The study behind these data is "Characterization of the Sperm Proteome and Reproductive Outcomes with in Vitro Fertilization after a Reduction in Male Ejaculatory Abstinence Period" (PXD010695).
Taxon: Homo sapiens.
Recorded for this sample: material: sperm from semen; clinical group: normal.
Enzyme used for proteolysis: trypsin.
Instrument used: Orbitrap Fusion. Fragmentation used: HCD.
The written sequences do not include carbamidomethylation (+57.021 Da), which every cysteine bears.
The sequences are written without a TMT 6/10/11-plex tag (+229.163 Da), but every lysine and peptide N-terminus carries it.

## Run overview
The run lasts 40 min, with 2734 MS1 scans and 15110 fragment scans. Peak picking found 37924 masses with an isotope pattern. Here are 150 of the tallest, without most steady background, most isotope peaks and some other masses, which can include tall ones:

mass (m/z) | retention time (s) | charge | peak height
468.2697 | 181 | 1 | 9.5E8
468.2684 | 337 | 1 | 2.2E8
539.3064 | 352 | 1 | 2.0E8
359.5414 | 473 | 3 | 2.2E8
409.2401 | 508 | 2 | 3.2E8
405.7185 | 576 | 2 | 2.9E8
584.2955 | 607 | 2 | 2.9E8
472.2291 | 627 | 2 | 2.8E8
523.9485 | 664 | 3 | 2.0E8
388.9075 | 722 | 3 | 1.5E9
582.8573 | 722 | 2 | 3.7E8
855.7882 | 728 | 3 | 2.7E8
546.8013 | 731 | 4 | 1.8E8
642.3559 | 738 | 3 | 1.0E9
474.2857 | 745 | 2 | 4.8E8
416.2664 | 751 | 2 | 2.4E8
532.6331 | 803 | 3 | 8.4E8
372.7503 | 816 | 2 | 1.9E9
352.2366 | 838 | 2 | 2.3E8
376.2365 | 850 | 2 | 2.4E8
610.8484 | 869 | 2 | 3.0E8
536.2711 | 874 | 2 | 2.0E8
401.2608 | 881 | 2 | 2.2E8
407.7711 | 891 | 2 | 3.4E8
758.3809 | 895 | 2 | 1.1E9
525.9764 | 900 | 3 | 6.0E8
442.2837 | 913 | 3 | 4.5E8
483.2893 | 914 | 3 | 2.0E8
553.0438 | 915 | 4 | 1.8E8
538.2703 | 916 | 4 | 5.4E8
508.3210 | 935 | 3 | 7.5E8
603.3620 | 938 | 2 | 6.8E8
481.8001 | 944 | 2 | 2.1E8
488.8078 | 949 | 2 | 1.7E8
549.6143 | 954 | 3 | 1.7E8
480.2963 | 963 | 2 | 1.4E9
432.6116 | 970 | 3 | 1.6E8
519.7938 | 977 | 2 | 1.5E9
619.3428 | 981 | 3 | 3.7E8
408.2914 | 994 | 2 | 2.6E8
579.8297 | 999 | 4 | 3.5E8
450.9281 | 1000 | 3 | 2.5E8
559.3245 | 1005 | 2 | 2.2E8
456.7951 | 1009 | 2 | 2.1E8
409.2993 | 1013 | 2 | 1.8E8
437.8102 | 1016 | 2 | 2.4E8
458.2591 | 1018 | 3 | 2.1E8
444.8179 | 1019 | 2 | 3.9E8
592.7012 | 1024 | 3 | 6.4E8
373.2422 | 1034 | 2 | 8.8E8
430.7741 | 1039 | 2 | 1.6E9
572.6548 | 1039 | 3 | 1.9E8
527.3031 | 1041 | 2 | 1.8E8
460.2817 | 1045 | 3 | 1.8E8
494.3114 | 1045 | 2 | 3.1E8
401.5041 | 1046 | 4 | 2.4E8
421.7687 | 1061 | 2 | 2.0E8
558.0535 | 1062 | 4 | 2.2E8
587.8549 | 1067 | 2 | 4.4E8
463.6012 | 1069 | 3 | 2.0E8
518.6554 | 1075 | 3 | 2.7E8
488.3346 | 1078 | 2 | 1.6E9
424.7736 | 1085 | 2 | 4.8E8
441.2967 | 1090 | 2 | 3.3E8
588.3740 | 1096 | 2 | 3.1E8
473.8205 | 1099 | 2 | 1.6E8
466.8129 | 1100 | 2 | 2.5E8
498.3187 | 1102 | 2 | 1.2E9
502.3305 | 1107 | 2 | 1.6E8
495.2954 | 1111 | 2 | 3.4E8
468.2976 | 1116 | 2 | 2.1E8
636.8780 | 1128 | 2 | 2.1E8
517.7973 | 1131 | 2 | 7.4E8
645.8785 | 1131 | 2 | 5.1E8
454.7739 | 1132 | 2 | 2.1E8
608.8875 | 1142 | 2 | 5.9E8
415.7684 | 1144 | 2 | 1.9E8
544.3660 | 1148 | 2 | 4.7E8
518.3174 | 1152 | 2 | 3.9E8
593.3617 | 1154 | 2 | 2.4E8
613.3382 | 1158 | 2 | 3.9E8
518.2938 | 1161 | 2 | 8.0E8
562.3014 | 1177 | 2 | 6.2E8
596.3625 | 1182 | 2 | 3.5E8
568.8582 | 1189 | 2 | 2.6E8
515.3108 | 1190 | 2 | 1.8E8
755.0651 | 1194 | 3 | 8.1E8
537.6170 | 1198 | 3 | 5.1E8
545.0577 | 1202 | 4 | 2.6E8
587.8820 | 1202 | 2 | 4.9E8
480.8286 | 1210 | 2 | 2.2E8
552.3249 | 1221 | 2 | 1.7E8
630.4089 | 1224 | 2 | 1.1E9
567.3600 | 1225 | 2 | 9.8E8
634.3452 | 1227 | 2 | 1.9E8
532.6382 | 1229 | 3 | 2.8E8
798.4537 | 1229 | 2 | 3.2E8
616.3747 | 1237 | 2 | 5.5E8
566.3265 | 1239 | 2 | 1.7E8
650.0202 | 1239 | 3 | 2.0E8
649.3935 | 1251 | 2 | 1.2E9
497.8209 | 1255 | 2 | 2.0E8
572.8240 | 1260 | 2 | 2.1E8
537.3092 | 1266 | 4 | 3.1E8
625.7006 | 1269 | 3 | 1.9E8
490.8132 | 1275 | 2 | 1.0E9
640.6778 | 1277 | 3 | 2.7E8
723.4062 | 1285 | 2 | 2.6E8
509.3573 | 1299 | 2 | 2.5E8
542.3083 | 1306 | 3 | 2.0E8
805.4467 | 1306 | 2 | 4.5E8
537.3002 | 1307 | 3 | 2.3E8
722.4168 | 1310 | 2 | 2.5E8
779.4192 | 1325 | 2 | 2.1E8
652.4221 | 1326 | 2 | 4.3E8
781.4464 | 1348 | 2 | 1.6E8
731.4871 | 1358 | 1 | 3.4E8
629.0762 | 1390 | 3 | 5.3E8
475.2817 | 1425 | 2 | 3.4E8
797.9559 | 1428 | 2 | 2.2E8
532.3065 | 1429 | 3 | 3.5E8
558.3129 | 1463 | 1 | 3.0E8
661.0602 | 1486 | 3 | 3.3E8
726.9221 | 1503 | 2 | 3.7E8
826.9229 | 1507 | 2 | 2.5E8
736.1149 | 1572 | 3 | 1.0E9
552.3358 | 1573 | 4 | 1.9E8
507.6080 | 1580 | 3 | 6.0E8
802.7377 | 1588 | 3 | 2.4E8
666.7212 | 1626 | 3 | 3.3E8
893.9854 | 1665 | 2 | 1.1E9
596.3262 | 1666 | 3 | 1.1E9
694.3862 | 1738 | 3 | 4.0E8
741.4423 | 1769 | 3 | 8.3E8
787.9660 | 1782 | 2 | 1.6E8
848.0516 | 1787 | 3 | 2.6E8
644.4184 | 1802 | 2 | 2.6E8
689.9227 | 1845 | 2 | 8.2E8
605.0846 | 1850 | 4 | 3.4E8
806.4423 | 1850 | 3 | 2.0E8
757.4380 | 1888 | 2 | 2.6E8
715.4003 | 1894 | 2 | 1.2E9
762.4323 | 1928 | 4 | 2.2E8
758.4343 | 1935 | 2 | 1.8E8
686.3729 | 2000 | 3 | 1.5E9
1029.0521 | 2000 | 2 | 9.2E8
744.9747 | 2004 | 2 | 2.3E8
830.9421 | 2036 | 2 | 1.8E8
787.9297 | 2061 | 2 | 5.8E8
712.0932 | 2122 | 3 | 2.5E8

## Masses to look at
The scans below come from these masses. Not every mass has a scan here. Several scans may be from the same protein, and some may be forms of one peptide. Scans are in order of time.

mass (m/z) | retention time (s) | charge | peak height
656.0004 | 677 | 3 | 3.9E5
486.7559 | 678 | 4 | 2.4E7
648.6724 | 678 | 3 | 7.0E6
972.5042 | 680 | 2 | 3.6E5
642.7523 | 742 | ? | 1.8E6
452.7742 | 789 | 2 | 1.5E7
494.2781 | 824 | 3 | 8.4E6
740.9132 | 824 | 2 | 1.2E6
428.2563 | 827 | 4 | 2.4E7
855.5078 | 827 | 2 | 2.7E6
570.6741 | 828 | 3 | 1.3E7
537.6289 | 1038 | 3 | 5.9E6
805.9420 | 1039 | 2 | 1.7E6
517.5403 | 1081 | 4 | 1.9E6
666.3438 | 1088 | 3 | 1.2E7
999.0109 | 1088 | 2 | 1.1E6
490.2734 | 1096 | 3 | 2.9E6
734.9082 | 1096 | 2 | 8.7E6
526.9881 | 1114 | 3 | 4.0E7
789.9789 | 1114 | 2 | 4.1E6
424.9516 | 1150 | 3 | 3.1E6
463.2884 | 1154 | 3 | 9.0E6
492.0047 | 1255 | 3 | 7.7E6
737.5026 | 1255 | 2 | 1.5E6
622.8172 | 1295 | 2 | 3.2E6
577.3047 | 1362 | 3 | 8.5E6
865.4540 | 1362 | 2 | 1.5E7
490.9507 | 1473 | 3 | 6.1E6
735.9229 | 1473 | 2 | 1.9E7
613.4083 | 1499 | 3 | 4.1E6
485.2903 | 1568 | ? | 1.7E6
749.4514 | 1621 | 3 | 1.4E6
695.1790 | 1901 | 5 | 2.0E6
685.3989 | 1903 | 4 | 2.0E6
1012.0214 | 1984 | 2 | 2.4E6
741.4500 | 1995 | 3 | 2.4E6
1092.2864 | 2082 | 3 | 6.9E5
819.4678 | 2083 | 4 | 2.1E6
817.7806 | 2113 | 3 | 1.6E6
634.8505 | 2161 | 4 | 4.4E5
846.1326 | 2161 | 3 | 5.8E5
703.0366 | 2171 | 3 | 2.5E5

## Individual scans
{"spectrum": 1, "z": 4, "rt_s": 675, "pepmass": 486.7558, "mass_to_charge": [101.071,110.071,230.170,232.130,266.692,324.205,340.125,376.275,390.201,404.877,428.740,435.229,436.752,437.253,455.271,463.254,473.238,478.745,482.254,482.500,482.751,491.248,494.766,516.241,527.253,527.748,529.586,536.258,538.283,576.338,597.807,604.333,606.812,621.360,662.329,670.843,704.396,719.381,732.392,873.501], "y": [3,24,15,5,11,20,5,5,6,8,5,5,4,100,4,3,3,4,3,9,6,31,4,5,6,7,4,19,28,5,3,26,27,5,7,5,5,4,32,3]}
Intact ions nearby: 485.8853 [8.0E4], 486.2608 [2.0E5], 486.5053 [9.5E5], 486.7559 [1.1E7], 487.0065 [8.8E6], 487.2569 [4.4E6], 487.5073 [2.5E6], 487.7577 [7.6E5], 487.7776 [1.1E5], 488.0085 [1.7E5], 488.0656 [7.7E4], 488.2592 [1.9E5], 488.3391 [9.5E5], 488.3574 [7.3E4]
Putative peptide: CTLQHSDPEDRK 99%
Peak assignments:
- y5^2+, 437.253
- b4, 732.392
- b2, 491.248
- y7^2+, 538.283
- y8^2+, 606.812
- b3, 604.333
- immonium H, 110.071
- y3^2+, 324.205
- b7^2+, 536.258
- intact tag, 230.170
- y2^2+, 266.692
- precursor-NH3^4+, 482.500
- y8^3+, 404.877
- b7-NH3^2+, 527.748
- y9-NH3^2+, 662.329
- b1, 390.201
- precursor-NH3^4+ 13C, 482.751
- b7-H2O^2+, 527.253
- int HSD, 340.125
- y5-NH3^2+, 428.740
- y9^2+, 670.843
- y1, 376.275
- a3, 576.338
- a4, 704.396
- b5^2+, 435.229
- y6^2+, 494.766
- b6^2+, 478.745
- a2, 463.254
- y5, 873.501
- b2-H2O, 473.238
- y8-H2O^2+, 597.807
- precursor-H2O^4+, 482.254
- immonium Q, 101.071

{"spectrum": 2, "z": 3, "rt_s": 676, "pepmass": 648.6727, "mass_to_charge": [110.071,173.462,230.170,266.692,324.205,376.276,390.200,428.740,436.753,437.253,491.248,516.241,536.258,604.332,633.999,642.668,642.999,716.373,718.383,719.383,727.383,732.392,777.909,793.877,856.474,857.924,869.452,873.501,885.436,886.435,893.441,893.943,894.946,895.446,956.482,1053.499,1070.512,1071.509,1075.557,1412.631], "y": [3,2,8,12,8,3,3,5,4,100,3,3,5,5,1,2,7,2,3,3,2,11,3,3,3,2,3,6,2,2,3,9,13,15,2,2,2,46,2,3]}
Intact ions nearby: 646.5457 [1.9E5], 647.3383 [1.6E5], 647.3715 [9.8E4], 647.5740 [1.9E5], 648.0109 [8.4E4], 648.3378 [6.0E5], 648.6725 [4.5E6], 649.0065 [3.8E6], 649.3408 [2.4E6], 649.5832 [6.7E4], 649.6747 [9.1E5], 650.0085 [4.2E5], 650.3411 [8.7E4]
Same neutral mass as scan 1, at another charge and at about the same time. Recurring here: that scan's b3, b4, b7^2+, y1, y2^2+, y3^2+, y5 and y5^2+.
Putative peptide: CTLQHSDPEDRK 99%
Peak assignments:
- y5^2+, 437.253
- b7, 1071.509
- y2^2+, 266.692
- b4, 732.392
- intact tag, 230.170
- y3^2+, 324.205
- precursor-NH3^3+, 642.999
- y5, 873.501
- y5-NH3^2+, 428.740
- b3, 604.332
- b7^2+, 536.258
- y5-NH3, 856.474
- b5, 869.452
- y10-H2O^2+, 718.383
- b1, 390.200
- y1, 376.276
- b10, 1412.631
- y11^2+, 777.909
- b2, 491.248
- immonium H, 110.071
- precursor-H2O^3+, 642.668
- b7-H2O, 1053.499
- b6, 956.482
- y10^2+, 727.383
- y7, 1075.557

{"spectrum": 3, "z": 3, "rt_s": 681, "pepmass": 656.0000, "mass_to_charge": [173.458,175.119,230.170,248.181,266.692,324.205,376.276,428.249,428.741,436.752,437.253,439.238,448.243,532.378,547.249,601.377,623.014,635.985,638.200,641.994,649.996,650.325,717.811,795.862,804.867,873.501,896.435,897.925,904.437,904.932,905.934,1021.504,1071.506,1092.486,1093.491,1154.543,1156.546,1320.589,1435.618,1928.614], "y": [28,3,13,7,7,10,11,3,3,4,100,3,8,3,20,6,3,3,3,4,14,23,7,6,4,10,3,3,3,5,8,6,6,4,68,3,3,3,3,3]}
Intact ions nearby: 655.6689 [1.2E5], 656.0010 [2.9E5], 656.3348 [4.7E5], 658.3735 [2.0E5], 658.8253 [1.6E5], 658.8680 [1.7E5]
Putative peptide: CTLQHSDPEDRK + a sodium ion in place of a proton (+21.982 Da) (site open) 40%
Peak assignments:
- y5^2+, 437.253
- b7, 1093.491
- precursor-NH3^3+, 650.325
- b7^2+, 547.249
- precursor-H2O^3+, 649.996
- intact tag, 230.170
- y1, 376.276
- y3^2+, 324.205
- y5, 873.501
- y2^2+, 266.692
- b10^2+, 717.811
- b11^2+, 795.862
- y5-NH3^2+, 428.741
- y2, 532.378
- y5-H2O^2+, 428.249

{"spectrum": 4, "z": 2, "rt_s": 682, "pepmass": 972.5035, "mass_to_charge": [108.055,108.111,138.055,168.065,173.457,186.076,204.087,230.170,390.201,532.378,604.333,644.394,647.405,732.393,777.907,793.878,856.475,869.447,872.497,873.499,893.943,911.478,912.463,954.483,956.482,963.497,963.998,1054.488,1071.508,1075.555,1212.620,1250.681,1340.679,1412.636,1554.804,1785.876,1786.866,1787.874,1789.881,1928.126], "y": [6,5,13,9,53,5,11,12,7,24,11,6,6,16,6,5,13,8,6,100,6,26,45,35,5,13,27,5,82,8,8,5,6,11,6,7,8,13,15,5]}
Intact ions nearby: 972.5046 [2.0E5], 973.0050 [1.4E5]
Same neutral mass as scan 1, at another charge and at about the same time. Shared peaks include scan 1's b1, b3, b4 and y5.
Putative peptide: CTLQHSDPEDRK 99%
Peak assignments:
- y5, 873.499
- b7, 1071.508
- precursor-NH3^2+, 963.998
- y2, 532.378
- b4, 732.393
- precursor-H2O^2+, 963.497
- y5-NH3, 856.475
- intact tag, 230.170
- b10, 1412.636
- b3, 604.333
- y8, 1212.620
- b5, 869.447
- y7, 1075.555
- b1, 390.201
- y9, 1340.679
- y3, 647.405
- y11, 1554.804
- y11^2+, 777.907
- b7-NH3, 1054.488
- b6, 956.482

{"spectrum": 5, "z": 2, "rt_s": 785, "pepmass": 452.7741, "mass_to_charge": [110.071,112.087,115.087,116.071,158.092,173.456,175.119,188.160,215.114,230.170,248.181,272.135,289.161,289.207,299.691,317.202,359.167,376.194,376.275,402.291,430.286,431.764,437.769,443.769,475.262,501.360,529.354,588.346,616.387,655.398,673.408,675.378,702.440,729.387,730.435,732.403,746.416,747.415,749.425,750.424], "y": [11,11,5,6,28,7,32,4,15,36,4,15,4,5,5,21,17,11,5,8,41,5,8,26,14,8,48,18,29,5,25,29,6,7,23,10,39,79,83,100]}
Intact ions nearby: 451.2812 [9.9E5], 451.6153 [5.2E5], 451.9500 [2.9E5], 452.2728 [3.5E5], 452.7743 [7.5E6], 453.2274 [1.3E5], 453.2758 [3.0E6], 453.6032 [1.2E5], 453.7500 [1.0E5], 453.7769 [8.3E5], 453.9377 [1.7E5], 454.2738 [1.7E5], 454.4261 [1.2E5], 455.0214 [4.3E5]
Putative peptide: SLVSGGR 99%
Peak assignments:
- b3, 529.354
- b2, 430.286
- intact tag, 230.170
- y1, 175.119
- b4, 616.387
- y1-NH3, 158.092
- precursor-H2O^2+, 443.769
- b5, 673.408
- b6, 730.435
- b1, 317.202
- y6, 588.346
- y4-NH3, 359.167
- y3-NH3, 272.135
- y2-NH3, 215.114
- y5, 475.262
- immonium R-NH3, 112.087
- y4, 376.194
- a2, 402.291
- a3, 501.360
- a6, 702.440
- a1, 289.207
- b5-H2O, 655.398
- y3, 289.161

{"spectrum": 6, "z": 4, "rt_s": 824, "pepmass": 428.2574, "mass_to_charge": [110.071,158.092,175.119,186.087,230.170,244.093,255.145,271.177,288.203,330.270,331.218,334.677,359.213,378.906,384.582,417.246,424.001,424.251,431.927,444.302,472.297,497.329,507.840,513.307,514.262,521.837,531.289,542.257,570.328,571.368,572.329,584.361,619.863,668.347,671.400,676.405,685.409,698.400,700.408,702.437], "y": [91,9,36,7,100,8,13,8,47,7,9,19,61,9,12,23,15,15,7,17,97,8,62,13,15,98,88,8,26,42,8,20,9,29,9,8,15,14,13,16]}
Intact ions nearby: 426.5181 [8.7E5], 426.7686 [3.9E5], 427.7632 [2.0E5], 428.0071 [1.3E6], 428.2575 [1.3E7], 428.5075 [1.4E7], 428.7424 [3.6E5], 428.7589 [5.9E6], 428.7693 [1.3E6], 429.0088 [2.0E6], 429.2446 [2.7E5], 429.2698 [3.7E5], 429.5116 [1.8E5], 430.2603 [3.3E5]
Putative peptide: EIVNKHNELR 99%
Peak assignments:
- intact tag, 230.170
- b5^2+, 521.837
- b2, 472.297
- immonium H, 110.071
- y4, 531.289
- b1, 359.213
- y2, 288.203
- b3, 571.368
- y1, 175.119
- y5, 668.347
- y7^2+, 570.328
- y3, 417.246
- y5^2+, 334.677
- a2, 444.302
- precursor-NH3^4+, 424.001
- precursor-NH3^4+ 13C, 424.251
- b4, 685.409
- y4-NH3, 514.262
- y6^2+, 513.307
- y8^2+, 619.863
- a1, 331.218
- y1-NH3, 158.092
- y2-NH3, 271.177
- y9^2+, 676.405
- int NE, 244.093
- b7^3+, 431.927

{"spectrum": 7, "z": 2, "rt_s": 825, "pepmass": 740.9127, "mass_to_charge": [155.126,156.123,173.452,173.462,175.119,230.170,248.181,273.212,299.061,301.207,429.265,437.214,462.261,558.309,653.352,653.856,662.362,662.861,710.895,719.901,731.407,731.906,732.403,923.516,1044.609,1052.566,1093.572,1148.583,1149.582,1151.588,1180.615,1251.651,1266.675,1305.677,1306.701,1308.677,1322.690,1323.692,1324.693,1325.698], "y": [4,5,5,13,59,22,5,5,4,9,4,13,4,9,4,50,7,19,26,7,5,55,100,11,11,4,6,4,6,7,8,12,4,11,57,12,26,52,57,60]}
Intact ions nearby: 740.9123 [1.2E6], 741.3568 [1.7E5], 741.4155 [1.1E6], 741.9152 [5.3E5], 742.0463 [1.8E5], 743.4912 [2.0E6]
Putative peptide: AQEKEFDR 98%
Peak assignments:
- precursor-NH3^2+, 732.403
- y1, 175.119
- b7, 1306.701
- precursor-H2O^2+, 731.906
- b7^2+, 653.856
- intact tag, 230.170
- y3, 437.214
- b5, 1044.609
- y5, 923.516
- b3, 558.309
- b1, 301.207
- y7, 1180.615
- a1, 273.212
- y5^2+, 462.261
- y6, 1052.566
- b2, 429.265

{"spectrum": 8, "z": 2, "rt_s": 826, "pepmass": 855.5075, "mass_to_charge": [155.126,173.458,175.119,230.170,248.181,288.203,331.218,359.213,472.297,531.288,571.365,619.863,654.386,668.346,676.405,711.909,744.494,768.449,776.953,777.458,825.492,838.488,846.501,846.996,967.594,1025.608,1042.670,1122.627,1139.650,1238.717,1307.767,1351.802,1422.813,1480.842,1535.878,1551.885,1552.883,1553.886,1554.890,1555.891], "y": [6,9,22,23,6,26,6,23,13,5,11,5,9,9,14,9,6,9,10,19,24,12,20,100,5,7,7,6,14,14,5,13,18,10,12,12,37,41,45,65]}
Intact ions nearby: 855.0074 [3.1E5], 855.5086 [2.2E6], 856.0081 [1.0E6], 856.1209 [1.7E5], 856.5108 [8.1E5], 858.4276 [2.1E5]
The same neutral mass as scan 6, at another charge and at about the same time. Recurring here: that scan's b2, b3, y1, y2, y4, y5, y8^2+ and y9^2+.
Putative peptide: EIVNKHNELR 99%
Peak assignments:
- precursor-NH3^2+, 846.996
- y2, 288.203
- b1, 359.213
- intact tag, 230.170
- y1, 175.119
- precursor-H2O^2+, 846.501
- b8, 1422.813
- y8, 1238.717
- y9^2+, 676.405
- y7, 1139.650
- y9, 1351.802
- b2, 472.297
- b3, 571.365
- b8^2+, 711.909
- y5, 668.346
- b9^2+, 768.449
- b5, 1042.670
- y6, 1025.608
- y7-NH3, 1122.627
- a1, 331.218
- y4, 531.288
- y8^2+, 619.863

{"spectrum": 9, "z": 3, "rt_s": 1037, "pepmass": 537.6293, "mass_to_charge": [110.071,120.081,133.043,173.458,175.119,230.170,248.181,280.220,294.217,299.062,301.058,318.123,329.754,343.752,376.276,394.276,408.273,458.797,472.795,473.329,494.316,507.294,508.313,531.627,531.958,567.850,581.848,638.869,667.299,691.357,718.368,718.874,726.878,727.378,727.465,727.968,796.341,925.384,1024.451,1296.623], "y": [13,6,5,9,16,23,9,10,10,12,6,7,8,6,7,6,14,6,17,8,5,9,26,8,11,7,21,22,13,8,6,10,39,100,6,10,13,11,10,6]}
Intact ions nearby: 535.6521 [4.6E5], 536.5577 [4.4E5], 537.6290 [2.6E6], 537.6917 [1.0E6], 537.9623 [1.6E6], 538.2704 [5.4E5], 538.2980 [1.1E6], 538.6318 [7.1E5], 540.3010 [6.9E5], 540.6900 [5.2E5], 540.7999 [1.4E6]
Putative peptide: KVEEAFNCR 99%
Peak assignments:
- b5^2+, 508.313
- intact tag, 230.170
- b7^2+, 638.869
- b6^2+, 581.848
- b4^2+, 472.795
- y1, 175.119
- b3^2+, 408.273
- y5, 667.299
- y6, 796.341
- precursor-NH3^3+, 531.958
- y7, 925.384
- b1^2+, 294.217
- y8, 1024.451
- precursor-H2O^3+, 531.627
- y2-NH3, 318.123
- immonium F, 120.081
- b2^2+, 343.752
- immonium C(cam), 133.043

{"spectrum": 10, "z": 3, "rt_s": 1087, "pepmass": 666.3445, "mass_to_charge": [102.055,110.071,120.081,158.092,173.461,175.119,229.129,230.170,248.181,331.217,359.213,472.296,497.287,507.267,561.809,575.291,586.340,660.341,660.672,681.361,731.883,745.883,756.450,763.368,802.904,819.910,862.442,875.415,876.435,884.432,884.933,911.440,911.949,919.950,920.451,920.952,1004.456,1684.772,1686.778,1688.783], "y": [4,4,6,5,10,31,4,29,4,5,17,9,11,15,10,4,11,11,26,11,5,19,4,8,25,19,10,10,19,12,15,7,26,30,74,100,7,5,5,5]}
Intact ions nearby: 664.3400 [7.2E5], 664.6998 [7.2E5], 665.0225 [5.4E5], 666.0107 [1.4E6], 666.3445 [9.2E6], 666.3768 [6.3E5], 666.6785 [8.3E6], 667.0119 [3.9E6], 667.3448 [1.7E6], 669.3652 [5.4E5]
Putative peptide: ELNCEEKENFAR 99%
Peak assignments:
- y1, 175.119
- intact tag, 230.170
- b11^2+, 911.949
- precursor-NH3^3+, 660.672
- b9^2+, 802.904
- y11^2+, 819.910
- b10^2+, 876.435
- b8^2+, 745.883
- b1, 359.213
- y4, 507.267
- b3, 586.340
- precursor-H2O^3+, 660.341
- b7^2+, 681.361
- y6^2+, 497.287
- y7^2+, 561.809
- b5, 875.415
- b2, 472.296
- y10^2+, 763.368
- b6, 1004.456
- immonium F, 120.081
- a1, 331.217
- y1-NH3, 158.092
- y2-NH3, 229.129
- immonium E, 102.055

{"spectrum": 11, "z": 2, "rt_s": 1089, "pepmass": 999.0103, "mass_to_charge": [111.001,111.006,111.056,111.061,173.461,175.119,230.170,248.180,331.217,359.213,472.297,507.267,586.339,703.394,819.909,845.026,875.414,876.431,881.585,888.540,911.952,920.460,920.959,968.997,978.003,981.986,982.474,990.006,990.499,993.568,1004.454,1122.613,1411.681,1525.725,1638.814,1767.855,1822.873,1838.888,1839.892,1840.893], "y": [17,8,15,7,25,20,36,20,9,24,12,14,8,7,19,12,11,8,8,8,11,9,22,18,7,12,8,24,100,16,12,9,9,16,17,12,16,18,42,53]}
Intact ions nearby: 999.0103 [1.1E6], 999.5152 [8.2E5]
Same neutral mass as scan 10, at another charge and at about the same time. Recurring here: scan 10's b3, b5, b6, b10^2+, b11^2+, y1, y4 and y11^2+.
Putative peptide: ELNCEEKENFAR 99%
Peak assignments:
- precursor-NH3^2+, 990.499
- intact tag, 230.170
- precursor-H2O^2+, 990.006
- b1, 359.213
- y1, 175.119
- y11^2+, 819.909
- y11, 1638.814
- y10, 1525.725
- y6, 993.568
- y4, 507.267
- b2, 472.297
- b6, 1004.454
- b5, 875.414
- b11^2+, 911.952
- a1, 331.217
- y7, 1122.613
- y9, 1411.681
- b10^2+, 876.431
- b3, 586.339

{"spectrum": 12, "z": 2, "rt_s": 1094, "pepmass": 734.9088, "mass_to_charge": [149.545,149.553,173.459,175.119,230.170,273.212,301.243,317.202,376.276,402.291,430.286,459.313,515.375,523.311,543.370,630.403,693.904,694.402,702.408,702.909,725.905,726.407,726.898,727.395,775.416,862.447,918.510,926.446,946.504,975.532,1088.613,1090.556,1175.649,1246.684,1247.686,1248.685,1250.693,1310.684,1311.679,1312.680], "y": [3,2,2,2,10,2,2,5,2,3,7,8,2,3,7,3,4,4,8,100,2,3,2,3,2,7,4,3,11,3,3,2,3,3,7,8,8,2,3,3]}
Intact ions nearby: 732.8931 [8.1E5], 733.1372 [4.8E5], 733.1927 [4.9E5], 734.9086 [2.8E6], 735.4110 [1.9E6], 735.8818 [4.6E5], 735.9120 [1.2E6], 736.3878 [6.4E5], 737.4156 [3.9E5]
Putative peptide: SLISSNDM(ox)K 99%
Peak assignments:
- precursor-CH4SO^2+, 702.909
- b7, 946.504
- intact tag, 230.170
- y2-CH4SO, 459.313
- b2, 430.286
- y6-CH4SO, 862.447
- b3, 543.370
- b1, 317.202
- a7, 918.510
- precursor-H2O^2+ 13C, 726.407
- y2, 523.311
- y6, 926.446
- y7-CH4SO, 975.532
- b4, 630.403
- a2, 402.291
- y8-CH4SO, 1088.613
- y1, 376.276
- y5-CH4SO, 775.416
- precursor-H2O^2+, 725.905
- a3, 515.375

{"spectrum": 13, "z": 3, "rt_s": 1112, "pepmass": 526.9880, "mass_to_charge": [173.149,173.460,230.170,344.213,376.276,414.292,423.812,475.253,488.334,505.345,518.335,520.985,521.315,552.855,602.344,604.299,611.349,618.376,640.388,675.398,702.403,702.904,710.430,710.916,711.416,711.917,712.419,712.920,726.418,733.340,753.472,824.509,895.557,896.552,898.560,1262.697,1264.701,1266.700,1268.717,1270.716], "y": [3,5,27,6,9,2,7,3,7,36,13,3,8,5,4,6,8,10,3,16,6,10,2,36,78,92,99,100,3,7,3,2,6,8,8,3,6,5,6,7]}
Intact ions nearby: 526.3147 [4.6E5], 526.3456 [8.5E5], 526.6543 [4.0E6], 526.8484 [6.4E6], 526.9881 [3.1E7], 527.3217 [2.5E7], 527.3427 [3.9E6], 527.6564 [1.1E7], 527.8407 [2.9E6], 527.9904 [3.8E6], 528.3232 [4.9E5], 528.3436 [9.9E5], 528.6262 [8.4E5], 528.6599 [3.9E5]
Putative peptide: NMEELKK 55%; or NMEEIKK 35%
Peak assignments for the leading candidate:
- intact tag, 230.170
- y6^2+, 618.376
- y1, 376.276
- precursor-NH3^3+, 521.315
- y4^2+, 488.334
- y3^2+, 423.812
- b4, 733.340
- b1, 344.213
- b3, 604.299
- y5^2+, 552.855
- b6^2+, 602.344
- precursor-H2O^3+, 520.985
- b2, 475.253

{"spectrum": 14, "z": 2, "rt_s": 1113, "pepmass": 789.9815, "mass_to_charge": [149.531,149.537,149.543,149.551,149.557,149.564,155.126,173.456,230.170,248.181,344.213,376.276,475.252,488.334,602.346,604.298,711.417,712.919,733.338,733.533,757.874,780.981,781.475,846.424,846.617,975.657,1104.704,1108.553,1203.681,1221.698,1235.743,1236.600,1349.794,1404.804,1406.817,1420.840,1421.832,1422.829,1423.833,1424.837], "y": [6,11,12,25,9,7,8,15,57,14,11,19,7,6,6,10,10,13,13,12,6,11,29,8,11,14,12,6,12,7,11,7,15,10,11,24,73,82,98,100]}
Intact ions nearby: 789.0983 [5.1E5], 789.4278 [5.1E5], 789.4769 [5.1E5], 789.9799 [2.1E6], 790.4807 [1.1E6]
Putative peptide: NMEELKK 60%; or NMEEIKK 40%
Peak assignments for the leading candidate:
- intact tag, 230.170
- y1, 376.276
- y4, 975.657
- b4, 733.338
- b6, 1203.681
- y5, 1104.704
- y2, 733.533
- y6, 1235.743
- b1, 344.213
- y3, 846.617
- b3, 604.298
- b5, 846.424
- b2, 475.252
- b6^2+, 602.346
- y4^2+, 488.334

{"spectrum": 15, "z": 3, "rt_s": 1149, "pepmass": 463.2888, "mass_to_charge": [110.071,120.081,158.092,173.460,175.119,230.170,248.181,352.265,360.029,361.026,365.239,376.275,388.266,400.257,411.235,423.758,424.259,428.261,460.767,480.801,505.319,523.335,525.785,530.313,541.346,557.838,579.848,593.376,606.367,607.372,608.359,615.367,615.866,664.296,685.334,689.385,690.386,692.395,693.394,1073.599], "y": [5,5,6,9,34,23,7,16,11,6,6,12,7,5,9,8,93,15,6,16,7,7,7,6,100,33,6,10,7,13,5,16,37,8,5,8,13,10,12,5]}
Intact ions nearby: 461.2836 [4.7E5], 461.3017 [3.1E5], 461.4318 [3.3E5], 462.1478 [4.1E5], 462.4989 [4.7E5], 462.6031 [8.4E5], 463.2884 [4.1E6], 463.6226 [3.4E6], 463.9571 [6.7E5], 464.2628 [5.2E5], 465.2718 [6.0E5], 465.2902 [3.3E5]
Putative peptide: no reliable match

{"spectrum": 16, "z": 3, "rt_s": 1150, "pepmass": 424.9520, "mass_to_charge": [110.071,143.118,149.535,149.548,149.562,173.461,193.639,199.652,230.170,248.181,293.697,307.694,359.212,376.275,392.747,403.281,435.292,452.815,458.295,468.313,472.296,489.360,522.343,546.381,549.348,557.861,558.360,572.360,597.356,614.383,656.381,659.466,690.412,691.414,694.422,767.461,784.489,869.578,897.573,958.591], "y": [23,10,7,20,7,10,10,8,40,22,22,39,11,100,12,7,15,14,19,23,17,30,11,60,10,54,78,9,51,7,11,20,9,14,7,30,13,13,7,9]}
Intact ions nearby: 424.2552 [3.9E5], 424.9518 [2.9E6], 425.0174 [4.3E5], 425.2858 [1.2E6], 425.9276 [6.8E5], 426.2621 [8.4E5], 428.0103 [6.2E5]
Putative peptide: RVELGIK 99%
Peak assignments:
- y1, 376.275
- y3, 546.381
- b3-NH3, 597.356
- intact tag, 230.170
- b3^2+, 307.694
- y2, 489.360
- b5-NH3, 767.461
- b2-NH3, 468.313
- y4, 659.466
- a6, 869.578
- b5, 784.489
- b5^2+, 392.747
- b1^2+, 193.639
- b6, 897.573
- b3, 614.383

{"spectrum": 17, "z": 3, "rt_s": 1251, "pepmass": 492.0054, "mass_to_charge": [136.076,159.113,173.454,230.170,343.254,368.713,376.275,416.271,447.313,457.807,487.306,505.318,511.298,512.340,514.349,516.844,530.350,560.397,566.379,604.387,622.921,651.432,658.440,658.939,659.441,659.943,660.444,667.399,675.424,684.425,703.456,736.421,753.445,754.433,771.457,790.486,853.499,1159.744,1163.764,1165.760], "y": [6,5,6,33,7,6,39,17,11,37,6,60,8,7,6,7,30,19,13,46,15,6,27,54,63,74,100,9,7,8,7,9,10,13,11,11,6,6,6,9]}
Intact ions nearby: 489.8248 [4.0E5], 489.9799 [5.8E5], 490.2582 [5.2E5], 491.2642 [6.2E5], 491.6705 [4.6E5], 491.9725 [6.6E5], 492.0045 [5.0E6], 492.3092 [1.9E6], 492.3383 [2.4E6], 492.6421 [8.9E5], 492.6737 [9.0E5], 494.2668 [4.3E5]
Putative peptide: LVKDIAK 90%; or IVKDLAK 5%
Peak assignments for the leading candidate:
- y1, 376.275
- b4^2+, 457.807
- intact tag, 230.170
- y3, 560.397
- y6^2+, 566.379
- y2, 447.313
- y4, 675.424
- y5^2+, 516.844
- b1, 343.254
- b5^2+, 514.349

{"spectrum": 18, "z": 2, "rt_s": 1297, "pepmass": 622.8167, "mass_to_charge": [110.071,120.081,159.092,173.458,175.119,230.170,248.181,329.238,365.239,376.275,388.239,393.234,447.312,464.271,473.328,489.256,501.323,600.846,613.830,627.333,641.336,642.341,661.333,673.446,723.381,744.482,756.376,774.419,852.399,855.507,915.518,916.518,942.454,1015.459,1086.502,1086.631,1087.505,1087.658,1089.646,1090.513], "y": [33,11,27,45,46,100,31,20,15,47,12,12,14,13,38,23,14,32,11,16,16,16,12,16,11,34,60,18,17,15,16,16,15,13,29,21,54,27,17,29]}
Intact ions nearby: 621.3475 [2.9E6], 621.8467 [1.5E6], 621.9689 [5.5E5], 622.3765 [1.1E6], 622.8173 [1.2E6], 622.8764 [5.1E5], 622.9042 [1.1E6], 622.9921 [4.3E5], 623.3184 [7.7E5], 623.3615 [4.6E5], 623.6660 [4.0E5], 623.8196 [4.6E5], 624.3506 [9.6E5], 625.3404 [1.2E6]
Putative peptide: YAYEWQR 99%
Peak assignments:
- intact tag, 230.170
- b4, 756.376
- y1, 175.119
- immonium W, 159.092
- y3, 489.256
- y6, 852.399
- b3, 627.333
- a1, 365.239
- b5, 942.454
- b2, 464.271
- b1, 393.234

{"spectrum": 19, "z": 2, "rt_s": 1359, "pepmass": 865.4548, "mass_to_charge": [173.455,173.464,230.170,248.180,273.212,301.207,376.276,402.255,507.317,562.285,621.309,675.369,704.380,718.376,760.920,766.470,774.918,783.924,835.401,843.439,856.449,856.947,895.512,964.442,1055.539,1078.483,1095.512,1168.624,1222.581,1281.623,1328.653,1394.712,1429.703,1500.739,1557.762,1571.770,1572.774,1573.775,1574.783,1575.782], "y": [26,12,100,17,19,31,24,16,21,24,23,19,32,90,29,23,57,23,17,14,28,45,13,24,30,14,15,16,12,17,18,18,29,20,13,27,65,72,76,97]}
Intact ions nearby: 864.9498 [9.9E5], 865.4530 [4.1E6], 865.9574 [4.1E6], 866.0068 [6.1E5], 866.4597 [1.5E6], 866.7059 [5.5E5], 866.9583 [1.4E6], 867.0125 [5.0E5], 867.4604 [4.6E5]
Putative peptide: ATCLCENKIY 99%
Peak assignments:
- intact tag, 230.170
- b8^2+, 718.376
- b9^2+, 774.918
- precursor-NH3^2+, 856.947
- b1, 301.207
- y6, 1055.539
- y9, 1429.703
- precursor-H2O^2+, 856.449
- b6, 964.442
- b3, 562.285
- y4, 766.470
- a1, 273.212
- b4, 675.369
- y8, 1328.653
- b5, 835.401
- y7, 1168.624
- b2, 402.255
- b7, 1078.483
- y5, 895.512

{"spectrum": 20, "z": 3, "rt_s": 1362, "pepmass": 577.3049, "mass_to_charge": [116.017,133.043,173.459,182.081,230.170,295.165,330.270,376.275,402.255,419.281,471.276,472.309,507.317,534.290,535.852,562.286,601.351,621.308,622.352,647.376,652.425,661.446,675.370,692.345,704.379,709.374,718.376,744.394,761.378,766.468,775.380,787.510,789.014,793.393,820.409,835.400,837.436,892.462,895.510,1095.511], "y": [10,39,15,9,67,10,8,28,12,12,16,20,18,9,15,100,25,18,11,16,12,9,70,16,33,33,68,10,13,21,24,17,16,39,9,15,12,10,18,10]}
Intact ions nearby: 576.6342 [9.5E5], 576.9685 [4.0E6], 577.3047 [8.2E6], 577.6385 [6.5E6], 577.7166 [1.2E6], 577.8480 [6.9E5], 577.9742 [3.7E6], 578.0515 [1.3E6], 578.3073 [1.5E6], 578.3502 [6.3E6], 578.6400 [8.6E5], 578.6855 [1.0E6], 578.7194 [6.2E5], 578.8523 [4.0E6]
Same neutral mass as scan 19, in a different charge state and at about the same time. The peaks in common include scan 19's b2, b3, b4, b5, b8^2+, y4 and y5.
Putative peptide: ATCLCENKIY 99%
Peak assignments:
- b3, 562.286
- b4, 675.370
- b8^2+, 718.376
- intact tag, 230.170
- immonium C(cam), 133.043
- b8-H2O^2+, 709.374
- int ENK, 601.351
- y4, 766.468
- int NK, 472.309
- y5, 895.510
- a4, 647.376
- b5, 835.400
- int CENK, 761.378
- y3, 652.425
- b2, 402.255
- y2, 295.165
- y1, 182.081
- a3, 534.290

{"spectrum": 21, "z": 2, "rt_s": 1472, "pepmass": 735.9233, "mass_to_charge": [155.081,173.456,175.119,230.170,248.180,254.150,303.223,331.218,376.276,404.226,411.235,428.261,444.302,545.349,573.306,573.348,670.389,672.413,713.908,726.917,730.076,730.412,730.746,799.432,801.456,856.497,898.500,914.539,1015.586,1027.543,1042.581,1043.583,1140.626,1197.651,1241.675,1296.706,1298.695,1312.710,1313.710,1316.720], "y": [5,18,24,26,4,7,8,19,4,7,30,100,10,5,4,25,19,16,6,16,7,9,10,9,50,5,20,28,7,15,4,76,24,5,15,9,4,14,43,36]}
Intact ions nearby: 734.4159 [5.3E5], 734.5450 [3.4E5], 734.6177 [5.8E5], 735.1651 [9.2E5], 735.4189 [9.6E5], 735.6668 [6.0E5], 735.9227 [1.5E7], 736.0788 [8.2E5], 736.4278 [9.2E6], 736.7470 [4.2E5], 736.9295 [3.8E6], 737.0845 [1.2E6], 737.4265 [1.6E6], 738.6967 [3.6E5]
Putative peptide: TLEVEIEPGVR 99%
Peak assignments:
- y4, 428.261
- b7, 1043.583
- b5, 801.456
- y4-NH3, 411.235
- b6, 914.539
- intact tag, 230.170
- b3, 573.348
- b8, 1140.626
- y1, 175.119
- y8, 898.500
- b1, 331.218
- y6, 670.389
- precursor-H2O^2+, 726.917
- b4, 672.413
- y9, 1027.543
- b2, 444.302
- y7, 799.432
- a1, 303.223
- a7, 1015.586
- int PGV, 254.150
- b9, 1197.651
- int PG, 155.081
- a3, 545.349

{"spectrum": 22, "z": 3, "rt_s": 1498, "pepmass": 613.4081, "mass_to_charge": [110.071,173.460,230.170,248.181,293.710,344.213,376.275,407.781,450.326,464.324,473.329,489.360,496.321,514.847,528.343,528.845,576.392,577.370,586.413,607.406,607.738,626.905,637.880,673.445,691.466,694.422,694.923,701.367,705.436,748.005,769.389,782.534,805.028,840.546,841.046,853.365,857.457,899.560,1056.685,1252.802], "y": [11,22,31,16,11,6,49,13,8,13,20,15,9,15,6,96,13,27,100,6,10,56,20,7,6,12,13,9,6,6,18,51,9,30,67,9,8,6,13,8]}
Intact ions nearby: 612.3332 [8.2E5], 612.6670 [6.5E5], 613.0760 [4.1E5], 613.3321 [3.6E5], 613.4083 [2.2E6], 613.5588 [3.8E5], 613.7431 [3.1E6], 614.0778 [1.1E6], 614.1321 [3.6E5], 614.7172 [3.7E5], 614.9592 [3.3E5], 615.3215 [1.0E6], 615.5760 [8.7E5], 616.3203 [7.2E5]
Putative peptide: NIKLEPVPLK 99%
Peak assignments:
- y3, 586.413
- b5^2+, 528.845
- b7^2+, 626.905
- y5, 782.534
- y1, 376.275
- intact tag, 230.170
- b6^2+, 577.370
- y2, 489.360
- b3^2+, 407.781
- b4^2+, 464.324
- b5, 1056.685
- y3^2+, 293.710
- precursor-NH3^3+, 607.738
- b7, 1252.802
- b1, 344.213
- y9^2+, 748.005
- y8^2+, 691.466
- precursor-H2O^3+, 607.406

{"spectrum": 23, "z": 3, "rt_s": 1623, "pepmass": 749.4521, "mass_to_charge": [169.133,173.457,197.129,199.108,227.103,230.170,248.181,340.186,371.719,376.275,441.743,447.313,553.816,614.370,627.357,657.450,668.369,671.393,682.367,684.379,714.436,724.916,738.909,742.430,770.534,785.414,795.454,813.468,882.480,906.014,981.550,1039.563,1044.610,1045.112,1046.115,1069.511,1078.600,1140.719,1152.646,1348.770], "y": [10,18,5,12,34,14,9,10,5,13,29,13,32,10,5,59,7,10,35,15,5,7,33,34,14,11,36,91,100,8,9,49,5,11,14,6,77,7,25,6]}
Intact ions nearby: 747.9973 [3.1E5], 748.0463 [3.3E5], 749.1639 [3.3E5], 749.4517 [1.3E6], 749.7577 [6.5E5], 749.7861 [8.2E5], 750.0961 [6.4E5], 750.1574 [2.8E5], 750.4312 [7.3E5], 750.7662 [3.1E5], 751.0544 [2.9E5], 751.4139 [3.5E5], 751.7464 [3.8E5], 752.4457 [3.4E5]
Putative peptide: ADFKAN(deam)QEILPIAK 80%
Peak assignments:
- y4, 657.450
- b10^2+, 795.454
- b8^2+, 682.367
- b9^2+, 738.909
- b6^2+, 553.816
- intact tag, 230.170
- y5, 770.534
- y2, 447.313
- y1, 376.275
- y8, 1140.719

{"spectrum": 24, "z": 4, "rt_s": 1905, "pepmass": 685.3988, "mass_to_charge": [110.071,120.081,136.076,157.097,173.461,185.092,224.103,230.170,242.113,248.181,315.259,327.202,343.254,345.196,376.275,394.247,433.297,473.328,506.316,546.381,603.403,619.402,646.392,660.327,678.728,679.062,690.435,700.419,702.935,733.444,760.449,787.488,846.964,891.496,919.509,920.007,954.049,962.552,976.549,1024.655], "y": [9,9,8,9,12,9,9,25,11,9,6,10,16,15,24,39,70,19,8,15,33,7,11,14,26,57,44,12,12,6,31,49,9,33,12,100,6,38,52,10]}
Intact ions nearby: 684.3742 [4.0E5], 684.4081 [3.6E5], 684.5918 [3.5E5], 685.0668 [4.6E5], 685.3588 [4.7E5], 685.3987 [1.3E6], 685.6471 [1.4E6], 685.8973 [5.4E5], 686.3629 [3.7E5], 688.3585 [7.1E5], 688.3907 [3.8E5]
Putative peptide: LYLNSNKLDFDGLPSGIGK 99%
Peak assignments:
- b12^2+, 920.007
- y2, 433.297
- b13^2+, 976.549
- y6, 787.488
- y5, 690.435
- y6^2+, 394.247
- b11^2+, 891.496
- y4, 603.403
- b9^2+, 760.449
- intact tag, 230.170
- y1, 376.275
- b1, 343.254
- y3, 546.381
- int NKLD, 700.419
- b8^2+, 702.935
- b7^2+, 646.392
- int PSG, 242.113
- immonium F, 120.081
- int PS, 185.092
- int PSG-H2O, 224.103
- int PS-CO, 157.097
- b2, 506.316
- immonium Y, 136.076
- b3, 619.402
- b4, 733.444
- a1, 315.259

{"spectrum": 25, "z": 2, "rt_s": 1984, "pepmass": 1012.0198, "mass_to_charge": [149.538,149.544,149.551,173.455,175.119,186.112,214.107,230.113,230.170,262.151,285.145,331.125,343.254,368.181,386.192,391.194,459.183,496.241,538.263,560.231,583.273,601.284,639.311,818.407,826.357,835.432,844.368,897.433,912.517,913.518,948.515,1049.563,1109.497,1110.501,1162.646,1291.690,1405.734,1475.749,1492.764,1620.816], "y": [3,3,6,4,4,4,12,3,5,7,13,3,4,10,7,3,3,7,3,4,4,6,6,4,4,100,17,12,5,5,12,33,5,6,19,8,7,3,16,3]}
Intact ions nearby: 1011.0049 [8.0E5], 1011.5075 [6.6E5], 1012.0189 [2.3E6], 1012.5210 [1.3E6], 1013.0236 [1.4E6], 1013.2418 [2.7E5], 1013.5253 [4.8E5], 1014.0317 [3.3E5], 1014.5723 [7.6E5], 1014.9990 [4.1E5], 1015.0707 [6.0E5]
Putative peptide: no reliable match

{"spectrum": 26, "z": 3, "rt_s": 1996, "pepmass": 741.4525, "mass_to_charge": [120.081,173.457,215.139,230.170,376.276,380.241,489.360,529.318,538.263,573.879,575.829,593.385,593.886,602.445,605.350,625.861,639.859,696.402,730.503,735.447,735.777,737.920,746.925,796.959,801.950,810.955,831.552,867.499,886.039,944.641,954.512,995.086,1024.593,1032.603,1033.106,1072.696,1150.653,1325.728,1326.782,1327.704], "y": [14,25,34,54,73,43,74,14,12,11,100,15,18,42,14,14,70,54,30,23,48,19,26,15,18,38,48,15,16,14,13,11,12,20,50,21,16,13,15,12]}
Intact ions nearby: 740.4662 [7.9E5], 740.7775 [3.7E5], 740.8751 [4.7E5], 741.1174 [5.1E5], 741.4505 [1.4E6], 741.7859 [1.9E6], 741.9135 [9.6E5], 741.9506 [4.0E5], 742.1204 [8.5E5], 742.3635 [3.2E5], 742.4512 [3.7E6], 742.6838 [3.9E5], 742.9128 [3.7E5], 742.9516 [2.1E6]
Putative peptide: GKDYLDQLTQILK 99%
Peak assignments:
- b6^2+, 575.829
- y2, 489.360
- y1, 376.276
- b7^2+, 639.859
- b8^2+, 696.402
- intact tag, 230.170
- precursor-NH3^3+, 735.777
- y5, 831.552
- b3^2+, 380.241
- y3, 602.445
- b10^2+, 810.955
- int LT, 215.139
- y4, 730.503
- b9^2+, 746.925
- precursor-H2O^3+, 735.447
- y7, 1072.696
- b9-H2O^2+, 737.920
- b10-H2O^2+, 801.950
- b6, 1150.653
- b11^2+, 867.499
- y6, 944.641

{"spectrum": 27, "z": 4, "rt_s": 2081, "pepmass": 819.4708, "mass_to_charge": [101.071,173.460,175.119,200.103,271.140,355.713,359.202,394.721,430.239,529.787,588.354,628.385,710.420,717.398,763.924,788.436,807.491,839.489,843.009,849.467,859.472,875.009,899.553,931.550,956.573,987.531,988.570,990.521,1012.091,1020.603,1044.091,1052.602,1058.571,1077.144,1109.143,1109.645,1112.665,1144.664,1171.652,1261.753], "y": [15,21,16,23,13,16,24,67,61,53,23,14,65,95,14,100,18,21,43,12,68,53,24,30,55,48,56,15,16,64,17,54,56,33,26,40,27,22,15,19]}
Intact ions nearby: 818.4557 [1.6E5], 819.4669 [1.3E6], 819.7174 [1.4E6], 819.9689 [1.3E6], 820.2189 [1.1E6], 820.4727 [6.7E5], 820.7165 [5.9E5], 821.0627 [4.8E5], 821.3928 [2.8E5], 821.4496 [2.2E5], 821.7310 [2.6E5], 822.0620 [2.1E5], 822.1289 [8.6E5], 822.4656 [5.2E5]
Putative peptide: TGSLEAAQALQNLALM(ox)RPELVIPPVLER 90%
Peak assignments:
- b6, 788.436
- b5, 717.398
- b7, 859.472
- y6, 710.420
- y18-CH4SO^2+, 1020.603
- b9, 1058.571
- y17^2+, 988.570
- y17-CH4SO^2+, 956.573
- y18^2+, 1052.602
- y15^2+, 875.009
- b8, 987.531
- y15-CH4SO^2+, 843.009
- y19^2+ 13C, 1109.645
- y19-CH4SO^2+, 1077.144
- y16^2+, 931.550
- y20-CH4SO^2+, 1112.665
- y19^2+, 1109.143
- y16-CH4SO^2+, 899.553
- b4, 588.354
- int AQ, 200.103
- y20^2+, 1144.664
- y14^2+, 839.489
- y11, 1261.753
- y14-CH4SO^2+, 807.491
- y18-NH3^2+, 1044.091
- y6^2+, 355.713
- y1, 175.119
- b10, 1171.652
- immonium Q, 101.071
- int AAQ, 271.140

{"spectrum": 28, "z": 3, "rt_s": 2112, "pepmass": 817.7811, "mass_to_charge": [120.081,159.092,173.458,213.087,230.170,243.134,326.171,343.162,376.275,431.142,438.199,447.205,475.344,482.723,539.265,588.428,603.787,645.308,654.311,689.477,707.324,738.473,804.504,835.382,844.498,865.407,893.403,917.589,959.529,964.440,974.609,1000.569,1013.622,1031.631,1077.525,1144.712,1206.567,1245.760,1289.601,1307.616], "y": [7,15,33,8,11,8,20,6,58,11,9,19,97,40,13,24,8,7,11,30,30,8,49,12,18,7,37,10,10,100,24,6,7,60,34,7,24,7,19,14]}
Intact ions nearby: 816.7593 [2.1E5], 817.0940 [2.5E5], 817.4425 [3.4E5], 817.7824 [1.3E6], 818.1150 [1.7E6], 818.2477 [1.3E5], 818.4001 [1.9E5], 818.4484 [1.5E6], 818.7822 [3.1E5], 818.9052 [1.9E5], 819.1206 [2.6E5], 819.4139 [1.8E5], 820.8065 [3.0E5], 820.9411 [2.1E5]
Putative peptide: ESCTWALETLGGLDTIVK 99%
Peak assignments:
- b6, 964.440
- y2, 475.344
- y8, 1031.631
- y1, 376.275
- y5, 804.504
- b5, 893.403
- b7, 1077.525
- y4, 689.477
- b4, 707.324
- y3, 588.428
- y7, 974.609
- b8, 1206.567
- b9-H2O, 1289.601
- immonium W, 159.092
- b9, 1307.616
- intact tag, 230.170
- y6, 917.589
- int LE, 243.134
- y9, 1144.712
- y8-H2O, 1013.622
- a5, 865.407
- y10, 1245.760
- int GGLD, 343.162

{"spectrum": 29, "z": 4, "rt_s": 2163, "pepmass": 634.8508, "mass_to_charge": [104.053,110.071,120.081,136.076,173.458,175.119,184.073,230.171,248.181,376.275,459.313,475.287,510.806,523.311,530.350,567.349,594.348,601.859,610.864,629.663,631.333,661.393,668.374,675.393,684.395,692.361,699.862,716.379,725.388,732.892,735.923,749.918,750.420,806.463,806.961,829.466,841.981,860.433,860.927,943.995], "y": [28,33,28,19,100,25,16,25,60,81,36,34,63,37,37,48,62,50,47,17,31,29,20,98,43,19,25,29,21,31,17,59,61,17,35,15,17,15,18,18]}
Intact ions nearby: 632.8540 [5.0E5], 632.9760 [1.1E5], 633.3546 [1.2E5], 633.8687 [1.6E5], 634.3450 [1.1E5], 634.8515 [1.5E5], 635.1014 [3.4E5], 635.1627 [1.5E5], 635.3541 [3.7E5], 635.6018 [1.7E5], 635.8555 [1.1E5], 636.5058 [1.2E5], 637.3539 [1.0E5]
Putative peptide: LLVEHQAISFMLAEMAM(ox)K 99%
Peak assignments:
- b10-H2O^2+, 675.393
- y1, 376.275
- b7^2+, 510.806
- y3, 594.348
- b11^2+ 13C, 750.420
- b11^2+, 749.918
- b9-H2O^2+, 601.859
- b8^2+, 567.349
- b9^2+, 610.864
- b10^2+, 684.395
- y3-CH4SO, 530.350
- y2, 523.311
- y2-CH4SO, 459.313
- b6^2+, 475.287
- immonium H, 110.071
- y4-CH4SO, 661.393
- immonium M, 104.053
- immonium F, 120.081
- intact tag, 230.171
- y4, 725.388
- b13^2+, 841.981
- b12^2+, 806.463

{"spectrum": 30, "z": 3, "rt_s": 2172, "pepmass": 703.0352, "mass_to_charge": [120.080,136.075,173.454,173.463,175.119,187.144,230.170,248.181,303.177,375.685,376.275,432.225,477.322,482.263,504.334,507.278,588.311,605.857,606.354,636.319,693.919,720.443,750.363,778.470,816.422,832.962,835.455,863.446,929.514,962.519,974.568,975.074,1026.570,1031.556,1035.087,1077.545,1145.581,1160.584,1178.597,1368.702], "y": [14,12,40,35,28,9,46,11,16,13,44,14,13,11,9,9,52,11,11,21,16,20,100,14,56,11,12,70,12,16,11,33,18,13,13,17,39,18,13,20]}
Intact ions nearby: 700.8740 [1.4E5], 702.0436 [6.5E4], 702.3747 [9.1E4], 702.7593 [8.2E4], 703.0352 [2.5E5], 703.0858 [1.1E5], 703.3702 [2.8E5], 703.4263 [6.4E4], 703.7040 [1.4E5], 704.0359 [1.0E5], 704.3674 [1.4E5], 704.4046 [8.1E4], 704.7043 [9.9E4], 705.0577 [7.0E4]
Putative peptide: NYENLVDTLLDGVEQR 99%
Peak assignments:
- b4, 750.363
- b5, 863.446
- y7, 816.422
- y5, 588.311
- intact tag, 230.170
- y10, 1145.581
- y1, 175.119
- b3, 636.319
- b8-H2O, 1160.584
- b7, 1077.545
- y2, 303.177
- b6, 962.519
- y3, 432.225
- b8, 1178.597
- immonium Y, 136.075
- a5, 835.455
- y8, 929.514
- b2, 507.278

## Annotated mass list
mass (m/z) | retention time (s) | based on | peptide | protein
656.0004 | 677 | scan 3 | CTLQHSDPEDRK with a sodium ion in place of a proton (+21.982 Da); the site is not settled (only a guess) | CRISP2, if the peptide is right
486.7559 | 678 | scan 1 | CTLQHSDPEDRK | CRISP2
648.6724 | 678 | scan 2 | CTLQHSDPEDRK | CRISP2
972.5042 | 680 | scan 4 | CTLQHSDPEDRK | CRISP2
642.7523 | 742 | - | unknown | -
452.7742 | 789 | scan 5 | SLVSGGR | PSME4
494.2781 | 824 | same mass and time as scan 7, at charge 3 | AQEKEFDR | CFAP53
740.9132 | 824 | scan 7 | AQEKEFDR | CFAP53
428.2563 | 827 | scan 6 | EIVNKHNELR | CRISP2 (or a close relative)
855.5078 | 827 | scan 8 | EIVNKHNELR | CRISP2 (or a close relative)
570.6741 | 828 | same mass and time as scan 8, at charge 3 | EIVNKHNELR | CRISP2 (or a close relative)
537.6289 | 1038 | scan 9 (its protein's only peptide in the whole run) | KVEEAFNCR | THOP1 (rests on one peptide)
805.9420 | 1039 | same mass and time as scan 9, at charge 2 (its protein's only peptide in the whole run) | KVEEAFNCR | THOP1 (rests on one peptide)
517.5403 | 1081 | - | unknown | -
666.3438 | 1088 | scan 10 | ELNCEEKENFAR | CFAP53
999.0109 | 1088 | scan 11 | ELNCEEKENFAR | CFAP53
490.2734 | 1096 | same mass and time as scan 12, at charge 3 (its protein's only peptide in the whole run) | SLISSNDM(ox)K | CCIN (rests on one peptide)
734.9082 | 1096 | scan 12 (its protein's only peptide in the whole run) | SLISSNDM(ox)K | CCIN (rests on one peptide)
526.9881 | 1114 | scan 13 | NMEELKK (I or L uncertain) | ATP1A4 (or a close relative)
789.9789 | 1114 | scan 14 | NMEELKK (I or L uncertain) | ATP1A4 (or a close relative)
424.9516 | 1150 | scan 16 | RVELGIK | SYNRG
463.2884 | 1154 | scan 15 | unknown | -
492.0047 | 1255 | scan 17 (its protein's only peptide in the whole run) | LVKDIAK | ACTRT3 (or a close relative) (rests on one peptide)
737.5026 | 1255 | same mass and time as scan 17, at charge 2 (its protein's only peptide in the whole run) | LVKDIAK | ACTRT3 (or a close relative) (rests on one peptide)
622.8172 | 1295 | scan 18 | YAYEWQR | SYNRG
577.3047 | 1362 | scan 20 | ATCLCENKIY | CRISP2
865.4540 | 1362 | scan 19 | ATCLCENKIY | CRISP2
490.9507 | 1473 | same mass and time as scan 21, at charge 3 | TLEVEIEPGVR | DNAJB11
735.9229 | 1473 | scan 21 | TLEVEIEPGVR | DNAJB11
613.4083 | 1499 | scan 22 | NIKLEPVPLK | FLII
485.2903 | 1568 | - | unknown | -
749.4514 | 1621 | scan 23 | ADFKAN(deam)QEILPIAK (uncertain) | ATP1A4, if the peptide is right
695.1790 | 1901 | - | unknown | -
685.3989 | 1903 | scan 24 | LYLNSNKLDFDGLPSGIGK | FLII
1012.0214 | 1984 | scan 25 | unknown | -
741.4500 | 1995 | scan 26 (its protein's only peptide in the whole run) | GKDYLDQLTQILK | MAPK13 (rests on one peptide)
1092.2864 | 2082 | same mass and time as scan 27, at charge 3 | TGSLEAAQALQNLALM(ox)RPELVIPPVLER | PSME4
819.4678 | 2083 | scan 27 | TGSLEAAQALQNLALM(ox)RPELVIPPVLER | PSME4
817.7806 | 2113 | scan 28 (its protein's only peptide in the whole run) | ESCTWALETLGGLDTIVK | ARFGEF3 (rests on one peptide)
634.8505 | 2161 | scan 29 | LLVEHQAISFMLAEMAM(ox)K | ACADM
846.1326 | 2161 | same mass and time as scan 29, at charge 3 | LLVEHQAISFMLAEMAM(ox)K | ACADM
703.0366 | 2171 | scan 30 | NYENLVDTLLDGVEQR | PSME4

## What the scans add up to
- Scans 1, 2, 4, 6, 8, 19 and 20: 3 peptides of Cysteine-rich secretory protein 2 (CRISP2, P16562). These scans cover residues 39-48, 78-89 and 234-243 of its 243 residues. 1 of the peptides could also come from a close relative. Scan 3 may belong here too.
- Scans 5, 27 and 30: 3 peptides of Proteasome activator complex subunit 4 (PSME4, Q14997). These scans cover residues 412-439, 466-472 and 1142-1157 of its 1843 residues.
- Scans 7, 10 and 11: 2 peptides of Cilia- and flagella-associated protein 53 (CFAP53, Q96M91). These scans cover residues 355-362 and 428-439 of its 514 residues.
- Scans 16 and 18: 2 peptides of Synergin gamma (SYNRG, Q9UMZ2). These scans cover residues 1127-1133 and 1183-1189 of its 1314 residues.
- Scans 22 and 24: 2 peptides of Protein flightless-1 homolog (FLII, Q13045). These scans cover residues 297-315 and 629-638 of its 1269 residues.